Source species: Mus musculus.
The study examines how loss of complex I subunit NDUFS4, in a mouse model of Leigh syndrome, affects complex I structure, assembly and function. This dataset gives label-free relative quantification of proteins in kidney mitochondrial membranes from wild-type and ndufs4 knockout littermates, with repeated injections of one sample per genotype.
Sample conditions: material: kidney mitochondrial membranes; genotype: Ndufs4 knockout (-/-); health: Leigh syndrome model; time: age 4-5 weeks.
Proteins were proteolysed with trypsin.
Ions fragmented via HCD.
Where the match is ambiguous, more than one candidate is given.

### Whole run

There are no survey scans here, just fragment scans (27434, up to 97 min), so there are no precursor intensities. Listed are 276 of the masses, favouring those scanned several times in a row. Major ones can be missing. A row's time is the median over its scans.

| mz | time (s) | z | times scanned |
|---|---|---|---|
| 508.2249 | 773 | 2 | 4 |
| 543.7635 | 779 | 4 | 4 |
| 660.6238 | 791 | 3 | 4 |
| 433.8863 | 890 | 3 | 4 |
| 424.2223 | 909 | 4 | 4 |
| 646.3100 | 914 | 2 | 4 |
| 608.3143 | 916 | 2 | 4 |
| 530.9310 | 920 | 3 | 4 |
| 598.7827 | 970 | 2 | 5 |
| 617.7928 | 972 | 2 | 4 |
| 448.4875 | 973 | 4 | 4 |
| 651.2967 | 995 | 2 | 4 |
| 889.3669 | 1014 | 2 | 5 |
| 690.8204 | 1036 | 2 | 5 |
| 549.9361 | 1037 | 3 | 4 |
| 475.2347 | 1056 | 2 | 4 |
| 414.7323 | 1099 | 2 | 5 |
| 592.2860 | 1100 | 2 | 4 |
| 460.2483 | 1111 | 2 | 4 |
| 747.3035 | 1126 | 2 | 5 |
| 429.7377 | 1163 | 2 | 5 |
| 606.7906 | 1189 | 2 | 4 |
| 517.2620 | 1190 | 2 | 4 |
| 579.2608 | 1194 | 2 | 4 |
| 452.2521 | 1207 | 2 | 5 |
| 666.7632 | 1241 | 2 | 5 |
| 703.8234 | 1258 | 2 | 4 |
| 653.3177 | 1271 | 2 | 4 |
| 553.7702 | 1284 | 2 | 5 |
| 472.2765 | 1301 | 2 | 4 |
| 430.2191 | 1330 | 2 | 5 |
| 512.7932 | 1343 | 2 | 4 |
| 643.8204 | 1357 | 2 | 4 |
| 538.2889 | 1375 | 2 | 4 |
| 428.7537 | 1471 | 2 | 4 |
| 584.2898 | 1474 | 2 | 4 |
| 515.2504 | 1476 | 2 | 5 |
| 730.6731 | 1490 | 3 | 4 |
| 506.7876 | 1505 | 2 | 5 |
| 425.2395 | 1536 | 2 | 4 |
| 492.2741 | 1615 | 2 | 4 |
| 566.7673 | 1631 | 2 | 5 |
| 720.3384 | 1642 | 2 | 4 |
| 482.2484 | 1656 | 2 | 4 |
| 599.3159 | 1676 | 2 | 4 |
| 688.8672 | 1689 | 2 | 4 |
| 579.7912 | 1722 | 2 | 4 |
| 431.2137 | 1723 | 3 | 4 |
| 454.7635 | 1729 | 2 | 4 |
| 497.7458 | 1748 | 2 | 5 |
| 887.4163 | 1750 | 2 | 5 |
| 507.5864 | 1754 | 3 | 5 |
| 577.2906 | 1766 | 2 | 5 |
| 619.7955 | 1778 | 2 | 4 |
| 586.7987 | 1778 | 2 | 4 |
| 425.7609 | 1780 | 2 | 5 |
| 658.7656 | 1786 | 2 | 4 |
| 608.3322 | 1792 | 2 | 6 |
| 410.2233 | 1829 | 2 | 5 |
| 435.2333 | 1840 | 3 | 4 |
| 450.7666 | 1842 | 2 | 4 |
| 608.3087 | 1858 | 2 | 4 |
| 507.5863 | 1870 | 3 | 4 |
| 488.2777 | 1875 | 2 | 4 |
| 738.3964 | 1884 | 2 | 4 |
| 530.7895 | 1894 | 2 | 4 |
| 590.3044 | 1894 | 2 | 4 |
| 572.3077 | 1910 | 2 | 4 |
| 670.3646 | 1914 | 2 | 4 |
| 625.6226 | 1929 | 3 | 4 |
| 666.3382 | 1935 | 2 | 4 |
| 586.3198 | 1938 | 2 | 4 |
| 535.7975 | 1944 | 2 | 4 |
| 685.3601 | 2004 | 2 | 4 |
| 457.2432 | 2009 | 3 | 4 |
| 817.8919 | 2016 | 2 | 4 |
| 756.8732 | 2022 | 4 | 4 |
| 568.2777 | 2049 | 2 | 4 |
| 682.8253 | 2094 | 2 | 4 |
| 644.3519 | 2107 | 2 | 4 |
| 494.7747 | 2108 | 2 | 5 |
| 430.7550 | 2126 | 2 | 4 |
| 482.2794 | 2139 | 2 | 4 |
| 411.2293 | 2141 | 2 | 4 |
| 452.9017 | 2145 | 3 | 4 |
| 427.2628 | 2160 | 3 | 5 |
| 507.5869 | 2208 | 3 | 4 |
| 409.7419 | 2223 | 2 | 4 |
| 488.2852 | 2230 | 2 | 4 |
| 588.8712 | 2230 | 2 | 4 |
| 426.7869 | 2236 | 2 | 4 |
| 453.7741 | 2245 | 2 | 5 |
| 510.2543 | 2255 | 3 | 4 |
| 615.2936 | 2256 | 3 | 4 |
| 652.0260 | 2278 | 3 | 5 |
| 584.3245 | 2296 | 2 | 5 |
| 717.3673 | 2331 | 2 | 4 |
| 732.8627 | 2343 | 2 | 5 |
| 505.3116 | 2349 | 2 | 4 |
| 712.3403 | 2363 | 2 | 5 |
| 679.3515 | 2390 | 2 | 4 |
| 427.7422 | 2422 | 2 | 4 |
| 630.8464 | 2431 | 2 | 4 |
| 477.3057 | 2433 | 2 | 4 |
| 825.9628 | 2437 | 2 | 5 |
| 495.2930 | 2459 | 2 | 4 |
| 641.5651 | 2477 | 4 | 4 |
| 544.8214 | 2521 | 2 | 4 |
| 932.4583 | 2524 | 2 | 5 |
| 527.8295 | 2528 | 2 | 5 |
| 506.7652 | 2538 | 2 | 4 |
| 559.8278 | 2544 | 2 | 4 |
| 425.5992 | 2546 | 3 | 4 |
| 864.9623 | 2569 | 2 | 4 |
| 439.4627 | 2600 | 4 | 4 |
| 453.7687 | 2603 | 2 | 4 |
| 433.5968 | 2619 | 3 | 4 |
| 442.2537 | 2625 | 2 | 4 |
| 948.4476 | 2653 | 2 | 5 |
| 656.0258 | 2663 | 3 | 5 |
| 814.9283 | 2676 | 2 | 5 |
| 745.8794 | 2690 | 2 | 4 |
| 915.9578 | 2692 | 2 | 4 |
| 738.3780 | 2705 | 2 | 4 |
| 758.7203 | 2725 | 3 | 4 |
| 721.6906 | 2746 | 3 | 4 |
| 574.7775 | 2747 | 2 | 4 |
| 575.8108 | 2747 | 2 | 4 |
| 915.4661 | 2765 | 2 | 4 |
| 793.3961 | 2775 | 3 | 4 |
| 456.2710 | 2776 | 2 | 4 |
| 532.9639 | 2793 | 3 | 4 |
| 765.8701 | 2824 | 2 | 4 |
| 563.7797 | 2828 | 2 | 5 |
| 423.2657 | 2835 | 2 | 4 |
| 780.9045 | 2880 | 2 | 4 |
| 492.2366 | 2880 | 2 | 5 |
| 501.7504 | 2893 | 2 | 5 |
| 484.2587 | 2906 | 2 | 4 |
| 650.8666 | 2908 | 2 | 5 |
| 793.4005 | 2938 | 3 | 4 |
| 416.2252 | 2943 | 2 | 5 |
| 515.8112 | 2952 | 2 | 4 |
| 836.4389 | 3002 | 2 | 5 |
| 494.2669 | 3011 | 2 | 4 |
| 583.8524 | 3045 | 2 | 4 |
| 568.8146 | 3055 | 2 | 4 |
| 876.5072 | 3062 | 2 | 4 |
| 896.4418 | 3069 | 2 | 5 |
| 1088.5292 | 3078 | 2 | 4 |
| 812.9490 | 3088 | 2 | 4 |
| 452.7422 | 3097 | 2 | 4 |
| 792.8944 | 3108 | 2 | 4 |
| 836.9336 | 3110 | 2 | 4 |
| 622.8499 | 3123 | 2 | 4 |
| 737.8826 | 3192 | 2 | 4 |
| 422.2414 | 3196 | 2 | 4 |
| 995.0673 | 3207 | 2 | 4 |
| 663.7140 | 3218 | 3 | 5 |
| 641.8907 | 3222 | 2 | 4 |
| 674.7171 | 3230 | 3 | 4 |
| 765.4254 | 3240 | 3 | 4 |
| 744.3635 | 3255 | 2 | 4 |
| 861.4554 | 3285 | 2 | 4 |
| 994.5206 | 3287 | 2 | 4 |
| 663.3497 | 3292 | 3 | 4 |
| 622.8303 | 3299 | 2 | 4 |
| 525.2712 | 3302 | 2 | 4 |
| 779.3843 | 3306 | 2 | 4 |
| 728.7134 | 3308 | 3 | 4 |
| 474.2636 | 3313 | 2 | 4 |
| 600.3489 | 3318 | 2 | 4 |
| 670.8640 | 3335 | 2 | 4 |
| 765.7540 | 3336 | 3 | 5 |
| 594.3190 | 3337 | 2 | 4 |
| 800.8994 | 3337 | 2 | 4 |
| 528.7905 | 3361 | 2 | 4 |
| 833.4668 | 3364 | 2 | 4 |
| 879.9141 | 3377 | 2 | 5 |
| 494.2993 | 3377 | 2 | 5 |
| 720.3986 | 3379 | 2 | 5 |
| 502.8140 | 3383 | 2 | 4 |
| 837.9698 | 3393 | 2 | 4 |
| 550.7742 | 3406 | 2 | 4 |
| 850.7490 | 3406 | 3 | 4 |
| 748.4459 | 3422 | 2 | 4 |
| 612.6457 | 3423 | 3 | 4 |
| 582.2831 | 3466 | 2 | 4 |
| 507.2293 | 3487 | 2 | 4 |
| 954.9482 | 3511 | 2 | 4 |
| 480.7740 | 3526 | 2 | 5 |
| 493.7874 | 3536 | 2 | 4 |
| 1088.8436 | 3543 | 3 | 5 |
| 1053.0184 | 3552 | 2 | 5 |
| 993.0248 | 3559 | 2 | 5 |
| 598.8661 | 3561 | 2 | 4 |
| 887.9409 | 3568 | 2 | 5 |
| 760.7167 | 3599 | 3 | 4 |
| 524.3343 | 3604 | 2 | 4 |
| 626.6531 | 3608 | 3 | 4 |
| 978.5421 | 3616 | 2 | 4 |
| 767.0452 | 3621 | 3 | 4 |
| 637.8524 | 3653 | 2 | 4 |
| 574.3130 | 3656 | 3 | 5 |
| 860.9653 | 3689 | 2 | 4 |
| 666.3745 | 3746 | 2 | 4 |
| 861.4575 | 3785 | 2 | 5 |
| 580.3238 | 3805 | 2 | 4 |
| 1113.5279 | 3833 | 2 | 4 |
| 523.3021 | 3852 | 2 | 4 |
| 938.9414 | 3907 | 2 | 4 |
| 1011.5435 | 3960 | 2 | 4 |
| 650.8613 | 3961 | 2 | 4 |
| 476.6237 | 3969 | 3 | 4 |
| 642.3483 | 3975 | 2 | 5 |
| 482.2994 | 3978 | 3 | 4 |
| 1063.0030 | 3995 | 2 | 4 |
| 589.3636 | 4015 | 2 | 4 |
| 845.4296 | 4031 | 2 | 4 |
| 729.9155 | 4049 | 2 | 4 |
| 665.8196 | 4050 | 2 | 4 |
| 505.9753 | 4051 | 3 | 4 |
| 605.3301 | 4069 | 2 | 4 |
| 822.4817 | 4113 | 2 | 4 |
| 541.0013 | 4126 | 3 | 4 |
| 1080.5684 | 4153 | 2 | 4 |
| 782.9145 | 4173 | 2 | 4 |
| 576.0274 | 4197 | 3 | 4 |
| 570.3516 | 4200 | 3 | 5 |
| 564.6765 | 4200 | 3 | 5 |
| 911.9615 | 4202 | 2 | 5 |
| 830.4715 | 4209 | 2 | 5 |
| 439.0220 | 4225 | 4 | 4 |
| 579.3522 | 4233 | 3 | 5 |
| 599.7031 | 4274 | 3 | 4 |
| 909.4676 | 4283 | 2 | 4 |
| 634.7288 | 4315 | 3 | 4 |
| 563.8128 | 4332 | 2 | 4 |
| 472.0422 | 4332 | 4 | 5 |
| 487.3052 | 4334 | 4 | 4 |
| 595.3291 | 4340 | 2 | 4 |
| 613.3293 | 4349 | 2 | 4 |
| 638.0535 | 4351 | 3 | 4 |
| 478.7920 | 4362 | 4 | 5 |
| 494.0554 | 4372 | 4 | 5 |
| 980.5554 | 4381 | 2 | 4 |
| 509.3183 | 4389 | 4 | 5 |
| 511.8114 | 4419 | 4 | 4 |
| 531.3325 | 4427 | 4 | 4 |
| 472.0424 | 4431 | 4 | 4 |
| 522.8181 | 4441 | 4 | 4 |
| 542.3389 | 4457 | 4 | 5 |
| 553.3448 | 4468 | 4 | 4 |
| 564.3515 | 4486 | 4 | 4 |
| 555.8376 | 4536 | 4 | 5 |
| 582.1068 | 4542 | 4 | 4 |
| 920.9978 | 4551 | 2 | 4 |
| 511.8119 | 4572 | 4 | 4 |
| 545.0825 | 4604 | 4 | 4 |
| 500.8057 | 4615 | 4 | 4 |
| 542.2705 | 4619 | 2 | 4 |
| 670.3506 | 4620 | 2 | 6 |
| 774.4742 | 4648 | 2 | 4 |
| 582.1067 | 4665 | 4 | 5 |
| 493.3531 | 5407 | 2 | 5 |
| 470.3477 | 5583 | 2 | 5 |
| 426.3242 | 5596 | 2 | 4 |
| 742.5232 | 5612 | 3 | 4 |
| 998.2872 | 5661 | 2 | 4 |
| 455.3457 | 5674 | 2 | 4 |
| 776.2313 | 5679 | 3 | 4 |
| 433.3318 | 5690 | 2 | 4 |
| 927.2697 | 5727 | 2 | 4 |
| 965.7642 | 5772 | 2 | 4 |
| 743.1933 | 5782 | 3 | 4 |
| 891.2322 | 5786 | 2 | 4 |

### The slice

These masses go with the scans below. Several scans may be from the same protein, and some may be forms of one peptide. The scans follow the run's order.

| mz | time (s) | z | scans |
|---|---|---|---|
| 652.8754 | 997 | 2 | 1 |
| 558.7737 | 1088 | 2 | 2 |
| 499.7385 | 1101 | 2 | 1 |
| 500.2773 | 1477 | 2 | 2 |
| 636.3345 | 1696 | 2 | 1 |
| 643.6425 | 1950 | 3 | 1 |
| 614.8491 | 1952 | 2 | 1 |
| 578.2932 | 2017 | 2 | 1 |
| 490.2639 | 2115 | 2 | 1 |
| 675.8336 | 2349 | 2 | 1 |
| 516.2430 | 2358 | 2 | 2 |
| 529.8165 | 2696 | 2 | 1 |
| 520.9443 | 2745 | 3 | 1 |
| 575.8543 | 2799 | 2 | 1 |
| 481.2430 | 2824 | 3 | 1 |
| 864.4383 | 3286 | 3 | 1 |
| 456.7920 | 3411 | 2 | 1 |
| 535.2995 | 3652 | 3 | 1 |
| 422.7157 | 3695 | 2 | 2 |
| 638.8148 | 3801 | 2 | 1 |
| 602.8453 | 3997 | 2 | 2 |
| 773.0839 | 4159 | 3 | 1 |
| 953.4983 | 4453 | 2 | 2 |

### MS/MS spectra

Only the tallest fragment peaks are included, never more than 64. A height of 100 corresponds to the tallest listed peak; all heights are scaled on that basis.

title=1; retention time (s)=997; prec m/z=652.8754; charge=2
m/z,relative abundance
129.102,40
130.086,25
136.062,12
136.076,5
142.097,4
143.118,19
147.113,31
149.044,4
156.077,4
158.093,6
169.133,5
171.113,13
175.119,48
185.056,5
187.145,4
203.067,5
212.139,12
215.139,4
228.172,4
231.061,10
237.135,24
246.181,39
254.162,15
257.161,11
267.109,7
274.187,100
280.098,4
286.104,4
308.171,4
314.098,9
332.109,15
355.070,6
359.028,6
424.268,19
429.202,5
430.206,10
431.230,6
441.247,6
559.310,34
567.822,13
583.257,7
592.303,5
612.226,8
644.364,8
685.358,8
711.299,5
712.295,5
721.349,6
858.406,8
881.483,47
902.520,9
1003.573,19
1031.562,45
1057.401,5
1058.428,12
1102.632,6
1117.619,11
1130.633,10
Candidate: VAPRPVGPQEVR [confident, 99%]
Protein: Quinone oxidoreductase-like protein 2 (Cryzl2, Q3UNZ8)
Fragment assignments:
143.118  a2
158.093  y1-NH3
171.113  b2
175.119  y1
254.162  int. PR
257.161  y2-NH3
274.187  y2
424.268  b4
441.247  y8++
559.310  y10-NH3++
567.822  y10++
644.364  prec-NH3++
685.358  y6
881.483  y8
902.520  b9
1003.573  a10
1031.562  b10
1102.632  a11
1117.619  y10-NH3
1130.633  b11

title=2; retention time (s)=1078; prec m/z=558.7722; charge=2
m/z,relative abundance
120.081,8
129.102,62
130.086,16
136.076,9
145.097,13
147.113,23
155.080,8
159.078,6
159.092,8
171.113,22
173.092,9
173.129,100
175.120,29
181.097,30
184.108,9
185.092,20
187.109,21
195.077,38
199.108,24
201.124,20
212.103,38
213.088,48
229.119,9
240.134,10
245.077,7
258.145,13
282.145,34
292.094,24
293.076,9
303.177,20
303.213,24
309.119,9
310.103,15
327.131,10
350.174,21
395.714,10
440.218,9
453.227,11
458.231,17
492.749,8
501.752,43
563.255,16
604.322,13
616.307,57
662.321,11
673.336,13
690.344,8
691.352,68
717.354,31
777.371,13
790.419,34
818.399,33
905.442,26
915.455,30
Candidate: NPDVSWDRK [fairly confident, 90%]
Protein: Cytochrome c oxidase subunit NDUFA4 (Ndufa4, Q62425)
Fragment assignments:
129.102  y1-H2O
130.086  y1-NH3
147.113  y1
159.092  immonium W
184.108  a2
195.077  b2-NH3
212.103  b2
303.213  y2
309.119  b3-H2O
310.103  b3-NH3
327.131  b3
395.714  y6++
453.227  y7++
492.749  y8-H2O++
501.752  y8++
604.322  y4
673.336  y5-H2O
691.352  y5
790.419  y6
905.442  y7

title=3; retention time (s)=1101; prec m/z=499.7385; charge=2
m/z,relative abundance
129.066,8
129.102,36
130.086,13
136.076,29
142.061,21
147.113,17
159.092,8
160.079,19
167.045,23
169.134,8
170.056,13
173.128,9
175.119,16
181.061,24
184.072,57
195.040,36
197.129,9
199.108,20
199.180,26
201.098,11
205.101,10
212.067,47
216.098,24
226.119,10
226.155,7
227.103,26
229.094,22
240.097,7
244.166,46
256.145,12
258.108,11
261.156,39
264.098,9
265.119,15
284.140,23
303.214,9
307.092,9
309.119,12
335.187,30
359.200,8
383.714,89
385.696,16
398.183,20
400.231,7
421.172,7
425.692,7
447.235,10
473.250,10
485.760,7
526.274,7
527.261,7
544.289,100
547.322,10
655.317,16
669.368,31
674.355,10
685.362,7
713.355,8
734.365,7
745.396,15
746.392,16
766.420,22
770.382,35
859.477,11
Candidate: NNPEPWNK [confident, 99%]
Protein: Cytochrome c oxidase subunit NDUFA4 (Ndufa4, Q62425)
Fragment assignments:
129.102  y1-H2O
130.086  y1-NH3
147.113  y1
159.092  immonium W
201.098  a2
212.067  b2-NH3
229.094  b2
261.156  y2
309.119  b3-NH3
385.696  y6++
398.183  int. PWN
447.235  y3
527.261  y4-NH3
544.289  y4
655.317  y5-H2O
770.382  y6

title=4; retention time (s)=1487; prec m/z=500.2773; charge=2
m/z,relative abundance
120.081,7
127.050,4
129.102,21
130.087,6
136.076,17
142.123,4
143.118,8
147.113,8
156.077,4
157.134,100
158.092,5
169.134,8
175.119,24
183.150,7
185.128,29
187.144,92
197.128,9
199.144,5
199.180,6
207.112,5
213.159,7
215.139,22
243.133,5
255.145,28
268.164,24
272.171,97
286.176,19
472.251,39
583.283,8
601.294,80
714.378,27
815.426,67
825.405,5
Candidate: AITIEAEPR [confident, 99%]
Protein: NADH dehydrogenase [ubiquinone] iron-sulfur protein 8, mitochondrial (Ndufs8, Q8K3J1)
Fragment assignments:
157.134  a2
158.092  y1-NH3
175.119  y1
185.128  b2
187.144  int. IT-CO
197.128  int. IT-H2O
215.139  int. IT
243.133  int. IE
255.145  y2-NH3
268.164  b3-H2O
272.171  y2
286.176  b3
472.251  y4
583.283  y5-H2O
601.294  y5
714.378  y6
815.426  y7

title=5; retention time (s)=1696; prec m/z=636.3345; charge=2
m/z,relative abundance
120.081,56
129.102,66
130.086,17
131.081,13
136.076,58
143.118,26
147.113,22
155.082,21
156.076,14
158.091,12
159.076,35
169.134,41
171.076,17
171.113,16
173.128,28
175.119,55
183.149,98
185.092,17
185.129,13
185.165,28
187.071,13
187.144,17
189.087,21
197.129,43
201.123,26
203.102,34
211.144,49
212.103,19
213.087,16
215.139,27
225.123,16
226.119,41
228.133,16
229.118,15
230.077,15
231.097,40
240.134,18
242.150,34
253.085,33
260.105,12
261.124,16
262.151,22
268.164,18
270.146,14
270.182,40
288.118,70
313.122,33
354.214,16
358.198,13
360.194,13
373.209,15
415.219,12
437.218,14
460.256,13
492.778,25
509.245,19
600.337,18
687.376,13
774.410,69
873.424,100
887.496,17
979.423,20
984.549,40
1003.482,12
Candidate: TGEPISAQEALR [confident, 99%]
Protein: Enoyl-CoA hydratase domain-containing protein 3, mitochondrial (Echdc3, Q9D7J9)
Fragment assignments:
131.081  a2
158.091  y1-NH3
159.076  b2
175.119  y1
288.118  b3
492.778  y9++
687.376  y6
774.410  y7
887.496  y8
984.549  y9

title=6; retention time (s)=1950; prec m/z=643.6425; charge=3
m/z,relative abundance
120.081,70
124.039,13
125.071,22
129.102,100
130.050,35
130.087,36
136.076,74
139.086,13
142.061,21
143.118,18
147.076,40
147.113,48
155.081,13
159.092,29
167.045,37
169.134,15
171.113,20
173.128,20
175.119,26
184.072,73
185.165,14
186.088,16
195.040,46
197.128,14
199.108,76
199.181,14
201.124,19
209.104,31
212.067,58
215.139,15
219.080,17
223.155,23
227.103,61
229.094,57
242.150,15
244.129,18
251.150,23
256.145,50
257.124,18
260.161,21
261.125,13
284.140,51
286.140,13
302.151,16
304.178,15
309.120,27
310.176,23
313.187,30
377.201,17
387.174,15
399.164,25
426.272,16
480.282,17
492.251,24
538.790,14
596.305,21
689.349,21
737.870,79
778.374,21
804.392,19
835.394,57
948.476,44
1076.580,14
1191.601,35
Compared with scan 3, this peptide measures about 930.44 Da heavier. The peaks in common include that scan's b2 and y1. Moved by the same mass: scan 3's y2 to 1191.601 (y10 here).
Candidate: NNPEPWN[Deamidated]KLGPNEQYK [confident, 99%]
Protein: Cytochrome c oxidase subunit NDUFA4 (Ndufa4, Q62425)
Fragment assignments:
129.102  y1-H2O
130.087  y1-NH3
136.076  immonium Y
147.076  y2-NH3++
147.113  y1
159.092  immonium W
212.067  b2-NH3
229.094  b2
284.140  y4++
309.120  b3-NH3
310.176  y2
399.164  int. PWN[Deamidated]
538.790  y9++
596.305  y10++
689.349  y11++
737.870  y12++
778.374  y6
835.394  y7
948.476  y8
1076.580  y9
1191.601  y10

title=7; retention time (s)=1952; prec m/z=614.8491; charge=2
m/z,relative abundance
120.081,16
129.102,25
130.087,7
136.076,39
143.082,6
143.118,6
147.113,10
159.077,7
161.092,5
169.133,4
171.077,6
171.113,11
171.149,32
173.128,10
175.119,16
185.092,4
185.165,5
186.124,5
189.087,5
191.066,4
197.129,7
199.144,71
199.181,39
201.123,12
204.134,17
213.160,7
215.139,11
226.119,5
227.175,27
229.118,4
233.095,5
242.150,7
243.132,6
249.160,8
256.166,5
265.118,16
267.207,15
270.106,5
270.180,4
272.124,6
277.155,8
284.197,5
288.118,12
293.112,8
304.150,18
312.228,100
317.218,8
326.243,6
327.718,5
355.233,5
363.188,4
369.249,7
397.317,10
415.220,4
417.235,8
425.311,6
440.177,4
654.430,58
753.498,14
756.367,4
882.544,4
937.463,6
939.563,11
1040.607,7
Candidate: STTGEVPVVAIR [confident, 99%]
Protein: Protein disulfide-isomerase A3 (Pdia3, P27773)
Fragment assignments:
161.092  a2
171.077  b2-H2O
175.119  y1
189.087  b2
272.124  b3-H2O
327.718  y6++
654.430  y6
753.498  y7
882.544  y8
939.563  y9
1040.607  y10

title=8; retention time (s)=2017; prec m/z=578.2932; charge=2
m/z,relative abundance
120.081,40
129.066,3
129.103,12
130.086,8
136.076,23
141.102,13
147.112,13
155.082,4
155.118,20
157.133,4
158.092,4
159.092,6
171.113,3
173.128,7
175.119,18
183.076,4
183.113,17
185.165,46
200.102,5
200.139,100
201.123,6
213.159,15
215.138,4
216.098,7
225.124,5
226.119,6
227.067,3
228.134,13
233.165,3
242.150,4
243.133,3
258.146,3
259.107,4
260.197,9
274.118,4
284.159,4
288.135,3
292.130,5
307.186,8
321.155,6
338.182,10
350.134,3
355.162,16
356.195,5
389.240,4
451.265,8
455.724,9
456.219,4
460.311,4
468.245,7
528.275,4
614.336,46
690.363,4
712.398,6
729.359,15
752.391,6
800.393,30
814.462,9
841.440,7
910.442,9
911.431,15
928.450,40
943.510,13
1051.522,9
Candidate: NIQADYLYR [confident, 99%]
Protein: NADH dehydrogenase [ubiquinone] iron-sulfur protein 8, mitochondrial (Ndufs8, Q8K3J1)
Fragment assignments:
136.076  immonium Y
158.092  y1-NH3
175.119  y1
200.102  int. QA
200.139  a2
228.134  b2
242.150  int. IQ
321.155  y2-NH3
338.182  y2
350.134  int. ADY
356.195  b3
451.265  y3
455.724  y7-H2O++
456.219  y7-NH3++
614.336  y4
729.359  y5
800.393  y6
910.442  y7-H2O
911.431  y7-NH3
928.450  y7

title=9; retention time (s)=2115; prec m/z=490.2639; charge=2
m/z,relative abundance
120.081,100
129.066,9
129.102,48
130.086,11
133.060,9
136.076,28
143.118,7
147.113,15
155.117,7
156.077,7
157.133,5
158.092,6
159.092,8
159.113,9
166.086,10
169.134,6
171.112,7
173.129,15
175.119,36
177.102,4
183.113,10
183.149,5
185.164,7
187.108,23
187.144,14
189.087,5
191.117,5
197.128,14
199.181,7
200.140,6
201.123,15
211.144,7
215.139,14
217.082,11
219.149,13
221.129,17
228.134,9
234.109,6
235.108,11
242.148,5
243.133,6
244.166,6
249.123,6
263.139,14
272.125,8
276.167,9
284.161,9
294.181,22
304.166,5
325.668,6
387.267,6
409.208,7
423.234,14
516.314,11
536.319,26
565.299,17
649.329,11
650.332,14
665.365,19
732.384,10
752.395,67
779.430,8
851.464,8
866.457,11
Candidate: GAVSELFTR [confident, 99%]
Protein: Hydroxymethylglutaryl-CoA lyase, mitochondrial (Hmgcl, P38060)
Fragment assignments:
120.081  immonium F
129.066  b2
158.092  y1-NH3
175.119  y1
200.140  a3
228.134  b3
276.167  y2
423.234  y3
536.319  y4
665.365  y5
752.395  y6
851.464  y7

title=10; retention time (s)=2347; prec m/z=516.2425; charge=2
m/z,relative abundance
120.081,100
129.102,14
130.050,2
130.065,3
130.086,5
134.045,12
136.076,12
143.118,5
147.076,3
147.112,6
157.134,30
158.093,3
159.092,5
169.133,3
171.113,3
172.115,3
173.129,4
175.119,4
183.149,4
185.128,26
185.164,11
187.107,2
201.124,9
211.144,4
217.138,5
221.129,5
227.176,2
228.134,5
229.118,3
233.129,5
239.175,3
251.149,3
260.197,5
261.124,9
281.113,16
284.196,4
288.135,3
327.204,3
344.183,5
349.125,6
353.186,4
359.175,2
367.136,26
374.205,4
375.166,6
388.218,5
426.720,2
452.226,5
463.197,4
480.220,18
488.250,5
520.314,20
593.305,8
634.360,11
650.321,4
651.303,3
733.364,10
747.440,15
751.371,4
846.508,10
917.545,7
Candidate: DNHLLGTFD [confident, 99%]
Protein: Endoplasmic reticulum chaperone BiP (Hspa5, P20029)
Fragment assignments:
120.081  immonium F
134.045  y1
281.113  y2
284.196  int. LLG
349.125  b3-H2O
367.136  b3
452.226  a4
463.197  b4-NH3
480.220  b4
593.305  b5
650.321  b6
733.364  b7-H2O
751.371  b7

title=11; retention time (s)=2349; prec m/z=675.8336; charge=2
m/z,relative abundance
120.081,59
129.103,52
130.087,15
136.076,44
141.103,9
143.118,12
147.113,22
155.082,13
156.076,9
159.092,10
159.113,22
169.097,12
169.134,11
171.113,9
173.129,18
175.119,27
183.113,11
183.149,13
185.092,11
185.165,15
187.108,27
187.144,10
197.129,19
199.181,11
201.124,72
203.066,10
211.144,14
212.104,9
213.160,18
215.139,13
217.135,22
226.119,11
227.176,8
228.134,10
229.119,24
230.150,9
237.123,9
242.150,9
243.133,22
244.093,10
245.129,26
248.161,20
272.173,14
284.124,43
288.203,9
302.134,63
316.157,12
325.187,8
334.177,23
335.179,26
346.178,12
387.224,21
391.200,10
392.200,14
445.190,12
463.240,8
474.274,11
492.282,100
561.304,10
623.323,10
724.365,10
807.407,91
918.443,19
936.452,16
Candidate: VSDIEPSMPFTK [confident, 99%]
Protein: Presequence protease, mitochondrial (Pitrm1, Q8K411)
Fragment assignments:
120.081  immonium F
129.103  y1-H2O
130.087  y1-NH3
147.113  y1
159.113  a2
169.097  b2-H2O
185.092  int. PS
187.108  b2
201.124  int. DI-CO
203.066  int. SD
215.139  int. IE-CO
217.135  int. PF-CO
229.119  int. DI
230.150  y2-H2O
243.133  int. IE
245.129  int. PF
248.161  y2
284.124  b3-H2O
302.134  b3
346.178  int. PFT
445.190  int. SDIE
474.274  y4-H2O
492.282  y4
623.323  y5
807.407  y7
918.443  y8-H2O
936.452  y8

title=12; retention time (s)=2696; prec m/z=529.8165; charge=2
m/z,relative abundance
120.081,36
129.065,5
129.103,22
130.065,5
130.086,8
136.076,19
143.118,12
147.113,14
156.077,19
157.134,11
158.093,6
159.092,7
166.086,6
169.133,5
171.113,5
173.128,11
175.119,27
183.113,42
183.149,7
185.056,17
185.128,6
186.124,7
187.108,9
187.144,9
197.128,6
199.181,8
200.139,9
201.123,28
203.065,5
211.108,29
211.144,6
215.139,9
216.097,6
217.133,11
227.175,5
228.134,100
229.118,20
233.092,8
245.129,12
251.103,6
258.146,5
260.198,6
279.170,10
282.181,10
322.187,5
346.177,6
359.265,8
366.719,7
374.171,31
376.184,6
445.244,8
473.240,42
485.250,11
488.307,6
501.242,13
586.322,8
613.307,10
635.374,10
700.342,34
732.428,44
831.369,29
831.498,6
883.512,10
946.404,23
Candidate: LNVPFEVIK [confident, 99%]
Protein: GTP:AMP phosphotransferase AK3, mitochondrial (Ak3, Q9WTP7)
Fragment assignments:
120.081  immonium F
129.103  y1-H2O
130.086  y1-NH3
147.113  y1
200.139  a2
211.108  b2-NH3
228.134  b2
260.198  y2
359.265  y3
366.719  y6++
374.171  int. PFE
376.184  int. FEV
473.240  int. VPFE
488.307  y4
586.322  int. PFEVI
635.374  y5
732.428  y6
831.498  y7

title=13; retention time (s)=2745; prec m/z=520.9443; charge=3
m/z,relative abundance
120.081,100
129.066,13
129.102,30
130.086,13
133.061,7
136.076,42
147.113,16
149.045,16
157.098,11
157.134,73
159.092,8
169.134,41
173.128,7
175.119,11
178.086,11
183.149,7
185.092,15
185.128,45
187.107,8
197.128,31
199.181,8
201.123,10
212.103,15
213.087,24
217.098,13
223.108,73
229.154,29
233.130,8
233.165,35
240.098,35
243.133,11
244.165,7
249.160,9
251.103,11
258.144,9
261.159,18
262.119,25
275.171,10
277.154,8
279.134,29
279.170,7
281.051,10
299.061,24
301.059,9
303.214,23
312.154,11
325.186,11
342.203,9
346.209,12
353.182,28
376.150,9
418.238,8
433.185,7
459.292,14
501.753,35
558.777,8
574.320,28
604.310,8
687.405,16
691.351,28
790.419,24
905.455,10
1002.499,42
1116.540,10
Against scan 2, this peptide measures about 444.28 Da heavier. Recurring here: scan 2's y1, y2, y5, y6, y7 and y8++.
Candidate: LALFNPDVSWDRK [confident, 99%]
Protein: Cytochrome c oxidase subunit NDUFA4 (Ndufa4, Q62425)
Fragment assignments:
120.081  immonium F
129.102  y1-H2O
130.086  y1-NH3
147.113  y1
157.134  a2
159.092  immonium W
185.128  b2
303.214  y2
312.154  int. PDV
418.238  y3
501.753  y8++
558.777  y9++
691.351  y5
790.419  y6
905.455  y7
1002.499  y8
1116.540  y9

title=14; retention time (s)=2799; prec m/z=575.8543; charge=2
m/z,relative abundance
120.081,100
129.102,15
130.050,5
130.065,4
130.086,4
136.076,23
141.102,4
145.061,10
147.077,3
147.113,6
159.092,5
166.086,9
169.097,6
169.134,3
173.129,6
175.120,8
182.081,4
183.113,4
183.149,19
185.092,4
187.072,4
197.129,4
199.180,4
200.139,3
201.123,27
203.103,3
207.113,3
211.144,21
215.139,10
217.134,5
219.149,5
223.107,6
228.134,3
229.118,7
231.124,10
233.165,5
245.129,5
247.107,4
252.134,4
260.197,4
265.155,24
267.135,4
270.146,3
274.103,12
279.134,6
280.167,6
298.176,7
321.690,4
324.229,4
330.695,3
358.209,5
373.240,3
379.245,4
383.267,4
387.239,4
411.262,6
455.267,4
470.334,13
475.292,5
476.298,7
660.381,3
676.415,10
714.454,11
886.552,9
Candidate: KHPSLIPLFV [doubtful, 30%]
Protein: Cytochrome c oxidase subunit NDUFA4 (Ndufa4, Q62425), if the peptide is right
Fragment assignments:
120.081  immonium F
265.155  y2
280.167  int. PSL-H2O
298.176  int. PSL
324.229  int. LIP
387.239  b7++
411.262  int. PSLI
475.292  y4
676.415  b6
886.552  b8

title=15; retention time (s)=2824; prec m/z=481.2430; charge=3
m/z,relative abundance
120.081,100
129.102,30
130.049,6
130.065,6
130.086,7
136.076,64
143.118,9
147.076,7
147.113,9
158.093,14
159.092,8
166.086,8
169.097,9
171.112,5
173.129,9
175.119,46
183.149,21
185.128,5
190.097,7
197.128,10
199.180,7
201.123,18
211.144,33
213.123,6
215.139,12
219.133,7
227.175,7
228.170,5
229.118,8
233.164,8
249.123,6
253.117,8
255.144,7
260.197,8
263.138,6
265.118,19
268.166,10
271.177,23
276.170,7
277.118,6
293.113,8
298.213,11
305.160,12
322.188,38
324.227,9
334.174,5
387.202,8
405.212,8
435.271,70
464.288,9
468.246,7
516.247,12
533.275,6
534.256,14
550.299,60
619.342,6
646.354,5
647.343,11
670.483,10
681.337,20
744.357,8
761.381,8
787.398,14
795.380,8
Candidate: KFEELNMDLFR [confident, 99%]
Protein: Endoplasmic reticulum chaperone BiP (Hspa5, P20029)
Fragment assignments:
120.081  immonium F
158.093  y1-NH3
175.119  y1
201.123  int. DL-CO
229.118  int. DL
249.123  int. FE-CO
276.170  b2
277.118  int. FE
305.160  y2-NH3
322.188  y2
387.202  b3-H2O
405.212  b3
435.271  y3
516.247  b4-H2O
533.275  y4-NH3
534.256  b4
550.299  y4
619.342  a5
647.343  b5
681.337  y5
744.357  b6-NH3
761.381  b6
795.380  y6

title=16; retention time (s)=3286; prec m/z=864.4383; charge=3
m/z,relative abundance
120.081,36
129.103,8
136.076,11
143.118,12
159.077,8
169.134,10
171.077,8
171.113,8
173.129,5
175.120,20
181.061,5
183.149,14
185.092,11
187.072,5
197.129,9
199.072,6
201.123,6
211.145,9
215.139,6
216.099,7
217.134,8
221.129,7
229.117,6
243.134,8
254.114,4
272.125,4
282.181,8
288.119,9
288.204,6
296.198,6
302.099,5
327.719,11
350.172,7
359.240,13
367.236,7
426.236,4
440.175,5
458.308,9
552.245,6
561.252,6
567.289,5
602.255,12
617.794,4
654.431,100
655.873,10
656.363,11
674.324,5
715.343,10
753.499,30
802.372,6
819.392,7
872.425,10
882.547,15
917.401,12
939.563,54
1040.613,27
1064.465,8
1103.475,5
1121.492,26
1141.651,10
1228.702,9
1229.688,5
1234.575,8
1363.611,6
Against scan 7, this peptide measures about 1362.61 Da heavier. The peaks in common include that scan's y1, y6, y6++, y7, y8, y9 and y10.
Candidate: TFSHELSDFGLESTTGEVPVVAIR [confident, 99%]
Protein: Protein disulfide-isomerase A3 (Pdia3, P27773)
Fragment assignments:
120.081  immonium F
143.118  int. GL-CO
159.077  int. TG
169.134  int. VP-CO
171.113  int. GL
173.129  int. LS-CO
175.120  y1
187.072  int. GE
197.129  int. VP
201.123  int. LS
215.139  int. EL-CO
221.129  a2
229.117  int. EV
243.134  int. EL
288.119  int. TGE
288.204  y2
296.198  int. VPV
327.719  y6++
359.240  y3
367.236  int. PVVA
458.308  y4
552.245  b10-H2O++
561.252  b10++
602.255  b5
617.794  b11++
654.431  y6
715.343  b6
753.499  y7
802.372  b7
882.547  y8
917.401  b8
939.563  y9
1040.613  y10
1064.465  b9
1103.475  b10-H2O
1121.492  b10
1141.651  y11
1228.702  y12
1234.575  b11
1363.611  b12

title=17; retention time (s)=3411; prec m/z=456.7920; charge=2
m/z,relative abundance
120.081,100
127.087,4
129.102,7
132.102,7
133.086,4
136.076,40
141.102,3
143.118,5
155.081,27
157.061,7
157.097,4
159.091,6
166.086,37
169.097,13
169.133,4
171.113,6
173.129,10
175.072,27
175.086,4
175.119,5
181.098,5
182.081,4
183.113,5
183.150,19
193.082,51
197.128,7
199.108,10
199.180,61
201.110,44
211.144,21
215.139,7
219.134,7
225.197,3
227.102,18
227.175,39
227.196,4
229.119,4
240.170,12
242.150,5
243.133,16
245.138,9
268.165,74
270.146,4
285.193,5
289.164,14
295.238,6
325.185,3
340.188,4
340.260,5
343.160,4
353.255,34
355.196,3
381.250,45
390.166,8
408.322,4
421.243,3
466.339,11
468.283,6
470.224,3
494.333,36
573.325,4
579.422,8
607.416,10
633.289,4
Candidate: LILPGLISS [fairly confident, 95%]
Protein: Selenium-binding protein 2 (Selenbp2, Q63836) (or a close relative)
Fragment assignments:
175.072  y2-H2O
193.082  y2
199.180  a2
227.175  b2
268.165  int. LPG
340.260  b3
381.250  int. ILPG
466.339  a5
468.283  int. PGLIS
494.333  b5
573.325  y6
579.422  a6
607.416  b6

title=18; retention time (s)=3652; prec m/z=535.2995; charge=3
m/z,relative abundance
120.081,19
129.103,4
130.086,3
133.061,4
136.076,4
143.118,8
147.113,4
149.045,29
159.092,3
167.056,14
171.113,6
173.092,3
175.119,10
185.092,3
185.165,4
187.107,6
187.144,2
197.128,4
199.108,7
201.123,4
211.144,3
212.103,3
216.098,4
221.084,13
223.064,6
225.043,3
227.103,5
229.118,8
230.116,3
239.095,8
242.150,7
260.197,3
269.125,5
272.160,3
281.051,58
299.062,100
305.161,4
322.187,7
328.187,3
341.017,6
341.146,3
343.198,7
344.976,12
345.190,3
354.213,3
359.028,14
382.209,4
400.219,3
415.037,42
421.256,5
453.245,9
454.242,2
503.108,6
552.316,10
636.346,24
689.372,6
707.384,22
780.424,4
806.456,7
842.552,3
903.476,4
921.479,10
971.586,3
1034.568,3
Candidate: GATGLAVIDVATNVFR [confident, 99%]
Protein: Quinone oxidoreductase-like protein 2 (Cryzl2, Q3UNZ8)
Fragment assignments:
120.081  immonium F
175.119  y1
212.103  b3-H2O
230.116  b3
242.150  int. GLA
269.125  b4-H2O
272.160  int. TGL
305.161  y2-NH3
322.187  y2
328.187  int. VID
343.198  int. ATGL
345.190  y6-H2O++
382.209  b5-H2O
400.219  b5
421.256  y3
453.245  b6-H2O
552.316  b7-H2O
636.346  y5
689.372  y6-H2O
707.384  y6
780.424  b9-H2O
806.456  y7
903.476  y8-H2O
921.479  y8
1034.568  y9

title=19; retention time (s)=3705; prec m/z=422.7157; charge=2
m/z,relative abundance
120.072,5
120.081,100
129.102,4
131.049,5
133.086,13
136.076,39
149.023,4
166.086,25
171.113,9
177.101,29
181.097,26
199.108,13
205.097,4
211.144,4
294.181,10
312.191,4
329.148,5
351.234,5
Candidate: no reliable match

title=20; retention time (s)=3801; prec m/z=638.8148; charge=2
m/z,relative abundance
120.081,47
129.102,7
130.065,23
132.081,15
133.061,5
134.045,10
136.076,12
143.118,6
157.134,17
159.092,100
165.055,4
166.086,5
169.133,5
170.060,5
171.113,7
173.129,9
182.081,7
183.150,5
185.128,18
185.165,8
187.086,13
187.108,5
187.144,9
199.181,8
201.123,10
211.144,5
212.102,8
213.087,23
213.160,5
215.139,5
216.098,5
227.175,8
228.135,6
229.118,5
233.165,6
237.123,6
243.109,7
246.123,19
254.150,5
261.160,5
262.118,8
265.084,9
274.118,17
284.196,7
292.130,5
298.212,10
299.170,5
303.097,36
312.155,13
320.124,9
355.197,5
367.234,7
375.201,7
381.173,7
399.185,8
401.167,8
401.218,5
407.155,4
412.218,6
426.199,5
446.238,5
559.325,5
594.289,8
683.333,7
Relative to scan 13, this peptide measures about 284.20 Da lighter. The peaks in common include scan 13's b2. Shifted by that mass: that scan's y3 to 134.045 (y1 here), y5 to 407.155 (y3 here).
Candidate: LALFNPDVSWD [leaning, 70%]
Protein: Cytochrome c oxidase subunit NDUFA4 (Ndufa4, Q62425), if the peptide is right
Fragment assignments:
120.081  immonium F
134.045  y1
157.134  a2
159.092  immonium W
185.128  b2
298.212  b3
312.155  int. PDV
320.124  y2
375.201  int. LFN
399.185  int. PDVS
407.155  y3
426.199  int. NPDV
446.238  int. ALFN
559.325  b5

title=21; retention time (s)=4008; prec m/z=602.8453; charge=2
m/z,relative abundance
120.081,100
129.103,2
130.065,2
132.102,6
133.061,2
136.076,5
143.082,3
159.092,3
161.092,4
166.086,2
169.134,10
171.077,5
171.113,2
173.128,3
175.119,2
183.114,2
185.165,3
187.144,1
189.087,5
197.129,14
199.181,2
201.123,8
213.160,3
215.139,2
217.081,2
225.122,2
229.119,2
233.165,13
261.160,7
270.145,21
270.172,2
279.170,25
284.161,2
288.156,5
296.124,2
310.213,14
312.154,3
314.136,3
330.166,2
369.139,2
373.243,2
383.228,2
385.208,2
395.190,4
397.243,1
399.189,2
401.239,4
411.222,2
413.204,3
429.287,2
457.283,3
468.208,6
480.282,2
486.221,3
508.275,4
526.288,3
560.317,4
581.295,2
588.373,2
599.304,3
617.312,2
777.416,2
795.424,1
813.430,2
Candidate: STVLSEPVLFL [confident, 99%]
Protein: Oxaloacetate tautomerase FAHD1, mitochondrial (Fahd1, Q8R0F8)
Fragment assignments:
120.081  immonium F
132.102  y1
161.092  a2
169.134  int. PV-CO
171.077  b2-H2O
173.128  int. TV-CO
183.114  int. TV-H2O
185.165  int. VL-CO
189.087  b2
197.129  int. PV
201.123  int. TV
213.160  int. VL
217.081  int. SE
261.160  y2-H2O
270.145  b3-H2O
279.170  y2
288.156  b3
296.124  int. SEP-H2O
310.213  int. PVL
312.154  int. LSE-H2O
314.136  int. SEP
330.166  int. LSE
373.243  a4
383.228  b4-H2O
401.239  b4
413.204  int. SEPV
457.283  int. PVLF
588.373  y5
599.304  b6-H2O
617.312  b6
795.424  b8-H2O
813.430  b8

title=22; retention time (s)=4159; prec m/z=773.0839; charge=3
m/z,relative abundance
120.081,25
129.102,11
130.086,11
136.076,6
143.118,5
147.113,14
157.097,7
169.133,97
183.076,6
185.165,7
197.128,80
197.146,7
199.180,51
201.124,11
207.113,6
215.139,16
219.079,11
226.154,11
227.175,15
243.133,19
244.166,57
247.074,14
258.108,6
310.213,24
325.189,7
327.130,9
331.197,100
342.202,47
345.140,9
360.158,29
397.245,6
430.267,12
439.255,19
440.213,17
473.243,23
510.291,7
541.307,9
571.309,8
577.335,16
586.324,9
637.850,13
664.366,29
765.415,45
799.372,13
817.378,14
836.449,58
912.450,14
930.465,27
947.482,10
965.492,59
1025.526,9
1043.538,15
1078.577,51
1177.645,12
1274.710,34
Candidate: LIDMLSEAGLPVIEATSFVSPK [confident, 99%]
Protein: Hydroxymethylglutaryl-CoA lyase, mitochondrial (Hmgcl, P38060)
Fragment assignments:
120.081  immonium F
129.102  y1-H2O
130.086  y1-NH3
147.113  y1
157.097  y3-H2O++
169.133  int. PV-CO
197.128  int. PV
199.180  a2
201.124  int. LS
215.139  int. IE-CO
219.079  int. DM-CO
226.154  y2-H2O
227.175  b2
243.133  int. IE
244.166  y2
247.074  int. DM
258.108  int. EAG
310.213  int. LPV
331.197  y3
342.202  b3
345.140  int. SEAG
360.158  int. IDM
430.267  y4
439.255  int. PVIE
473.243  b4
510.291  int. PVIEA
577.335  y5
586.324  b5
637.850  y12++
664.366  y6
765.415  y7
836.449  y8
912.450  b9-H2O
930.465  b9
947.482  y9-H2O
965.492  y9
1025.526  b10-H2O
1043.538  b10
1078.577  y10
1177.645  y11
1274.710  y12

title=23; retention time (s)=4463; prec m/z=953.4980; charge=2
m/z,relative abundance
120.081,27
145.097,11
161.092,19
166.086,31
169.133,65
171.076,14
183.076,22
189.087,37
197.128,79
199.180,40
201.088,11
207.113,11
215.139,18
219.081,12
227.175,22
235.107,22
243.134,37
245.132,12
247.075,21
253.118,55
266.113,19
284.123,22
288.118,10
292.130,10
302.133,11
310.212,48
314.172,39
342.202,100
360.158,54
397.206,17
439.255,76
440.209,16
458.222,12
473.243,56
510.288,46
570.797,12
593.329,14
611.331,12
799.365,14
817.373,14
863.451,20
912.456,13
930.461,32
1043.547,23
Compared with scan 22, this peptide measures about 411.25 Da lighter. Recurring here: scan 22's b2, b3, b4, b9 and b10. Moved by the same mass: that scan's y5 to 166.086 (y1 here), y6 to 253.118 (y2 here), y12 to 863.451 (y8 here).
Candidate: LIDMLSEAGLPVIEATSF [fairly confident, 90%]
Protein: Hydroxymethylglutaryl-CoA lyase, mitochondrial (Hmgcl, P38060)
Fragment assignments:
120.081  immonium F
166.086  y1
199.180  a2
227.175  b2
235.107  y2-H2O
253.118  y2
284.123  int. EAT-H2O
288.118  int. SEA
302.133  int. EAT
310.212  int. LPV
314.172  int. IEA
342.202  b3
360.158  int. IDM
439.255  int. PVIE
473.243  b4
863.451  y8
912.456  b9-H2O
930.461  b9
1043.547  b10

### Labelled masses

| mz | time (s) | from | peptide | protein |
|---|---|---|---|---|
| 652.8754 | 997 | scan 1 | VAPRPVGPQEVR | Cryzl2 |
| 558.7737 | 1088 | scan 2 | NPDVSWDRK | Ndufa4 |
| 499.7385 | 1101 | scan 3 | NNPEPWNK | Ndufa4 |
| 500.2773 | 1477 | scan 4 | AITIEAEPR | Ndufs8 |
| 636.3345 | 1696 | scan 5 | TGEPISAQEALR | Echdc3 |
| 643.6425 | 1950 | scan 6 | NNPEPWN[Deamidated]KLGPNEQYK | Ndufa4 |
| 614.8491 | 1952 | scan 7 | STTGEVPVVAIR | Pdia3 |
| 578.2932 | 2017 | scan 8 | NIQADYLYR | Ndufs8 |
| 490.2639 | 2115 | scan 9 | GAVSELFTR | Hmgcl |
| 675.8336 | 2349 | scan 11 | VSDIEPSMPFTK | Pitrm1 |
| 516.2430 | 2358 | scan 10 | DNHLLGTFD | Hspa5 |
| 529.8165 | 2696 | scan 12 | LNVPFEVIK | Ak3 |
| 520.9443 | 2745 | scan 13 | LALFNPDVSWDRK | Ndufa4 |
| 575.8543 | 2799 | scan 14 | KHPSLIPLFV (only a guess) | Ndufa4, if the peptide is right |
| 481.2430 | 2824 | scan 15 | KFEELNMDLFR | Hspa5 |
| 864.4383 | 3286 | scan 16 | TFSHELSDFGLESTTGEVPVVAIR | Pdia3 |
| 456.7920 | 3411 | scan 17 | LILPGLISS | Selenbp2 (or a close relative) |
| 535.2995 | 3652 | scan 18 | GATGLAVIDVATNVFR | Cryzl2 |
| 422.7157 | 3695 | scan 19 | unlabelled | - |
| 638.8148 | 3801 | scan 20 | LALFNPDVSWD (uncertain) | Ndufa4, if the peptide is right |
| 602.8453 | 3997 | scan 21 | STVLSEPVLFL | Fahd1 |
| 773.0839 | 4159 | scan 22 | LIDMLSEAGLPVIEATSFVSPK | Hmgcl |
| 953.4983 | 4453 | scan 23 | LIDMLSEAGLPVIEATSF | Hmgcl |

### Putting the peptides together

- Scans 1 and 18: 2 peptides of Quinone oxidoreductase-like protein 2 (Cryzl2, Q3UNZ8). These scans cover residues 44-55 and 174-189 of its 350 residues.
- Scans 2, 3, 6 and 13: 4 peptides of Cytochrome c oxidase subunit NDUFA4 (Ndufa4, Q62425). These scans cover residues 36-64 of its 82 residues. Scans 14 and 20 may belong here too.
- Scans 4 and 8: 2 peptides of NADH dehydrogenase [ubiquinone] iron-sulfur protein 8, mitochondrial (Ndufs8, Q8K3J1). These scans cover residues 127-135 and 204-212 of its 212 residues.
- Scans 7 and 16: 2 peptides of Protein disulfide-isomerase A3 (Pdia3, P27773). These scans cover residues 306-329 of its 505 residues.
- Scans 9, 22 and 23: 3 peptides of Hydroxymethylglutaryl-CoA lyase, mitochondrial (Hmgcl, P38060). These scans cover residues 59-80 and 128-136 of its 325 residues.
- Scans 10 and 15: 2 peptides of Endoplasmic reticulum chaperone BiP (Hspa5, P20029). These scans cover residues 327-337 and 476-484 of its 655 residues.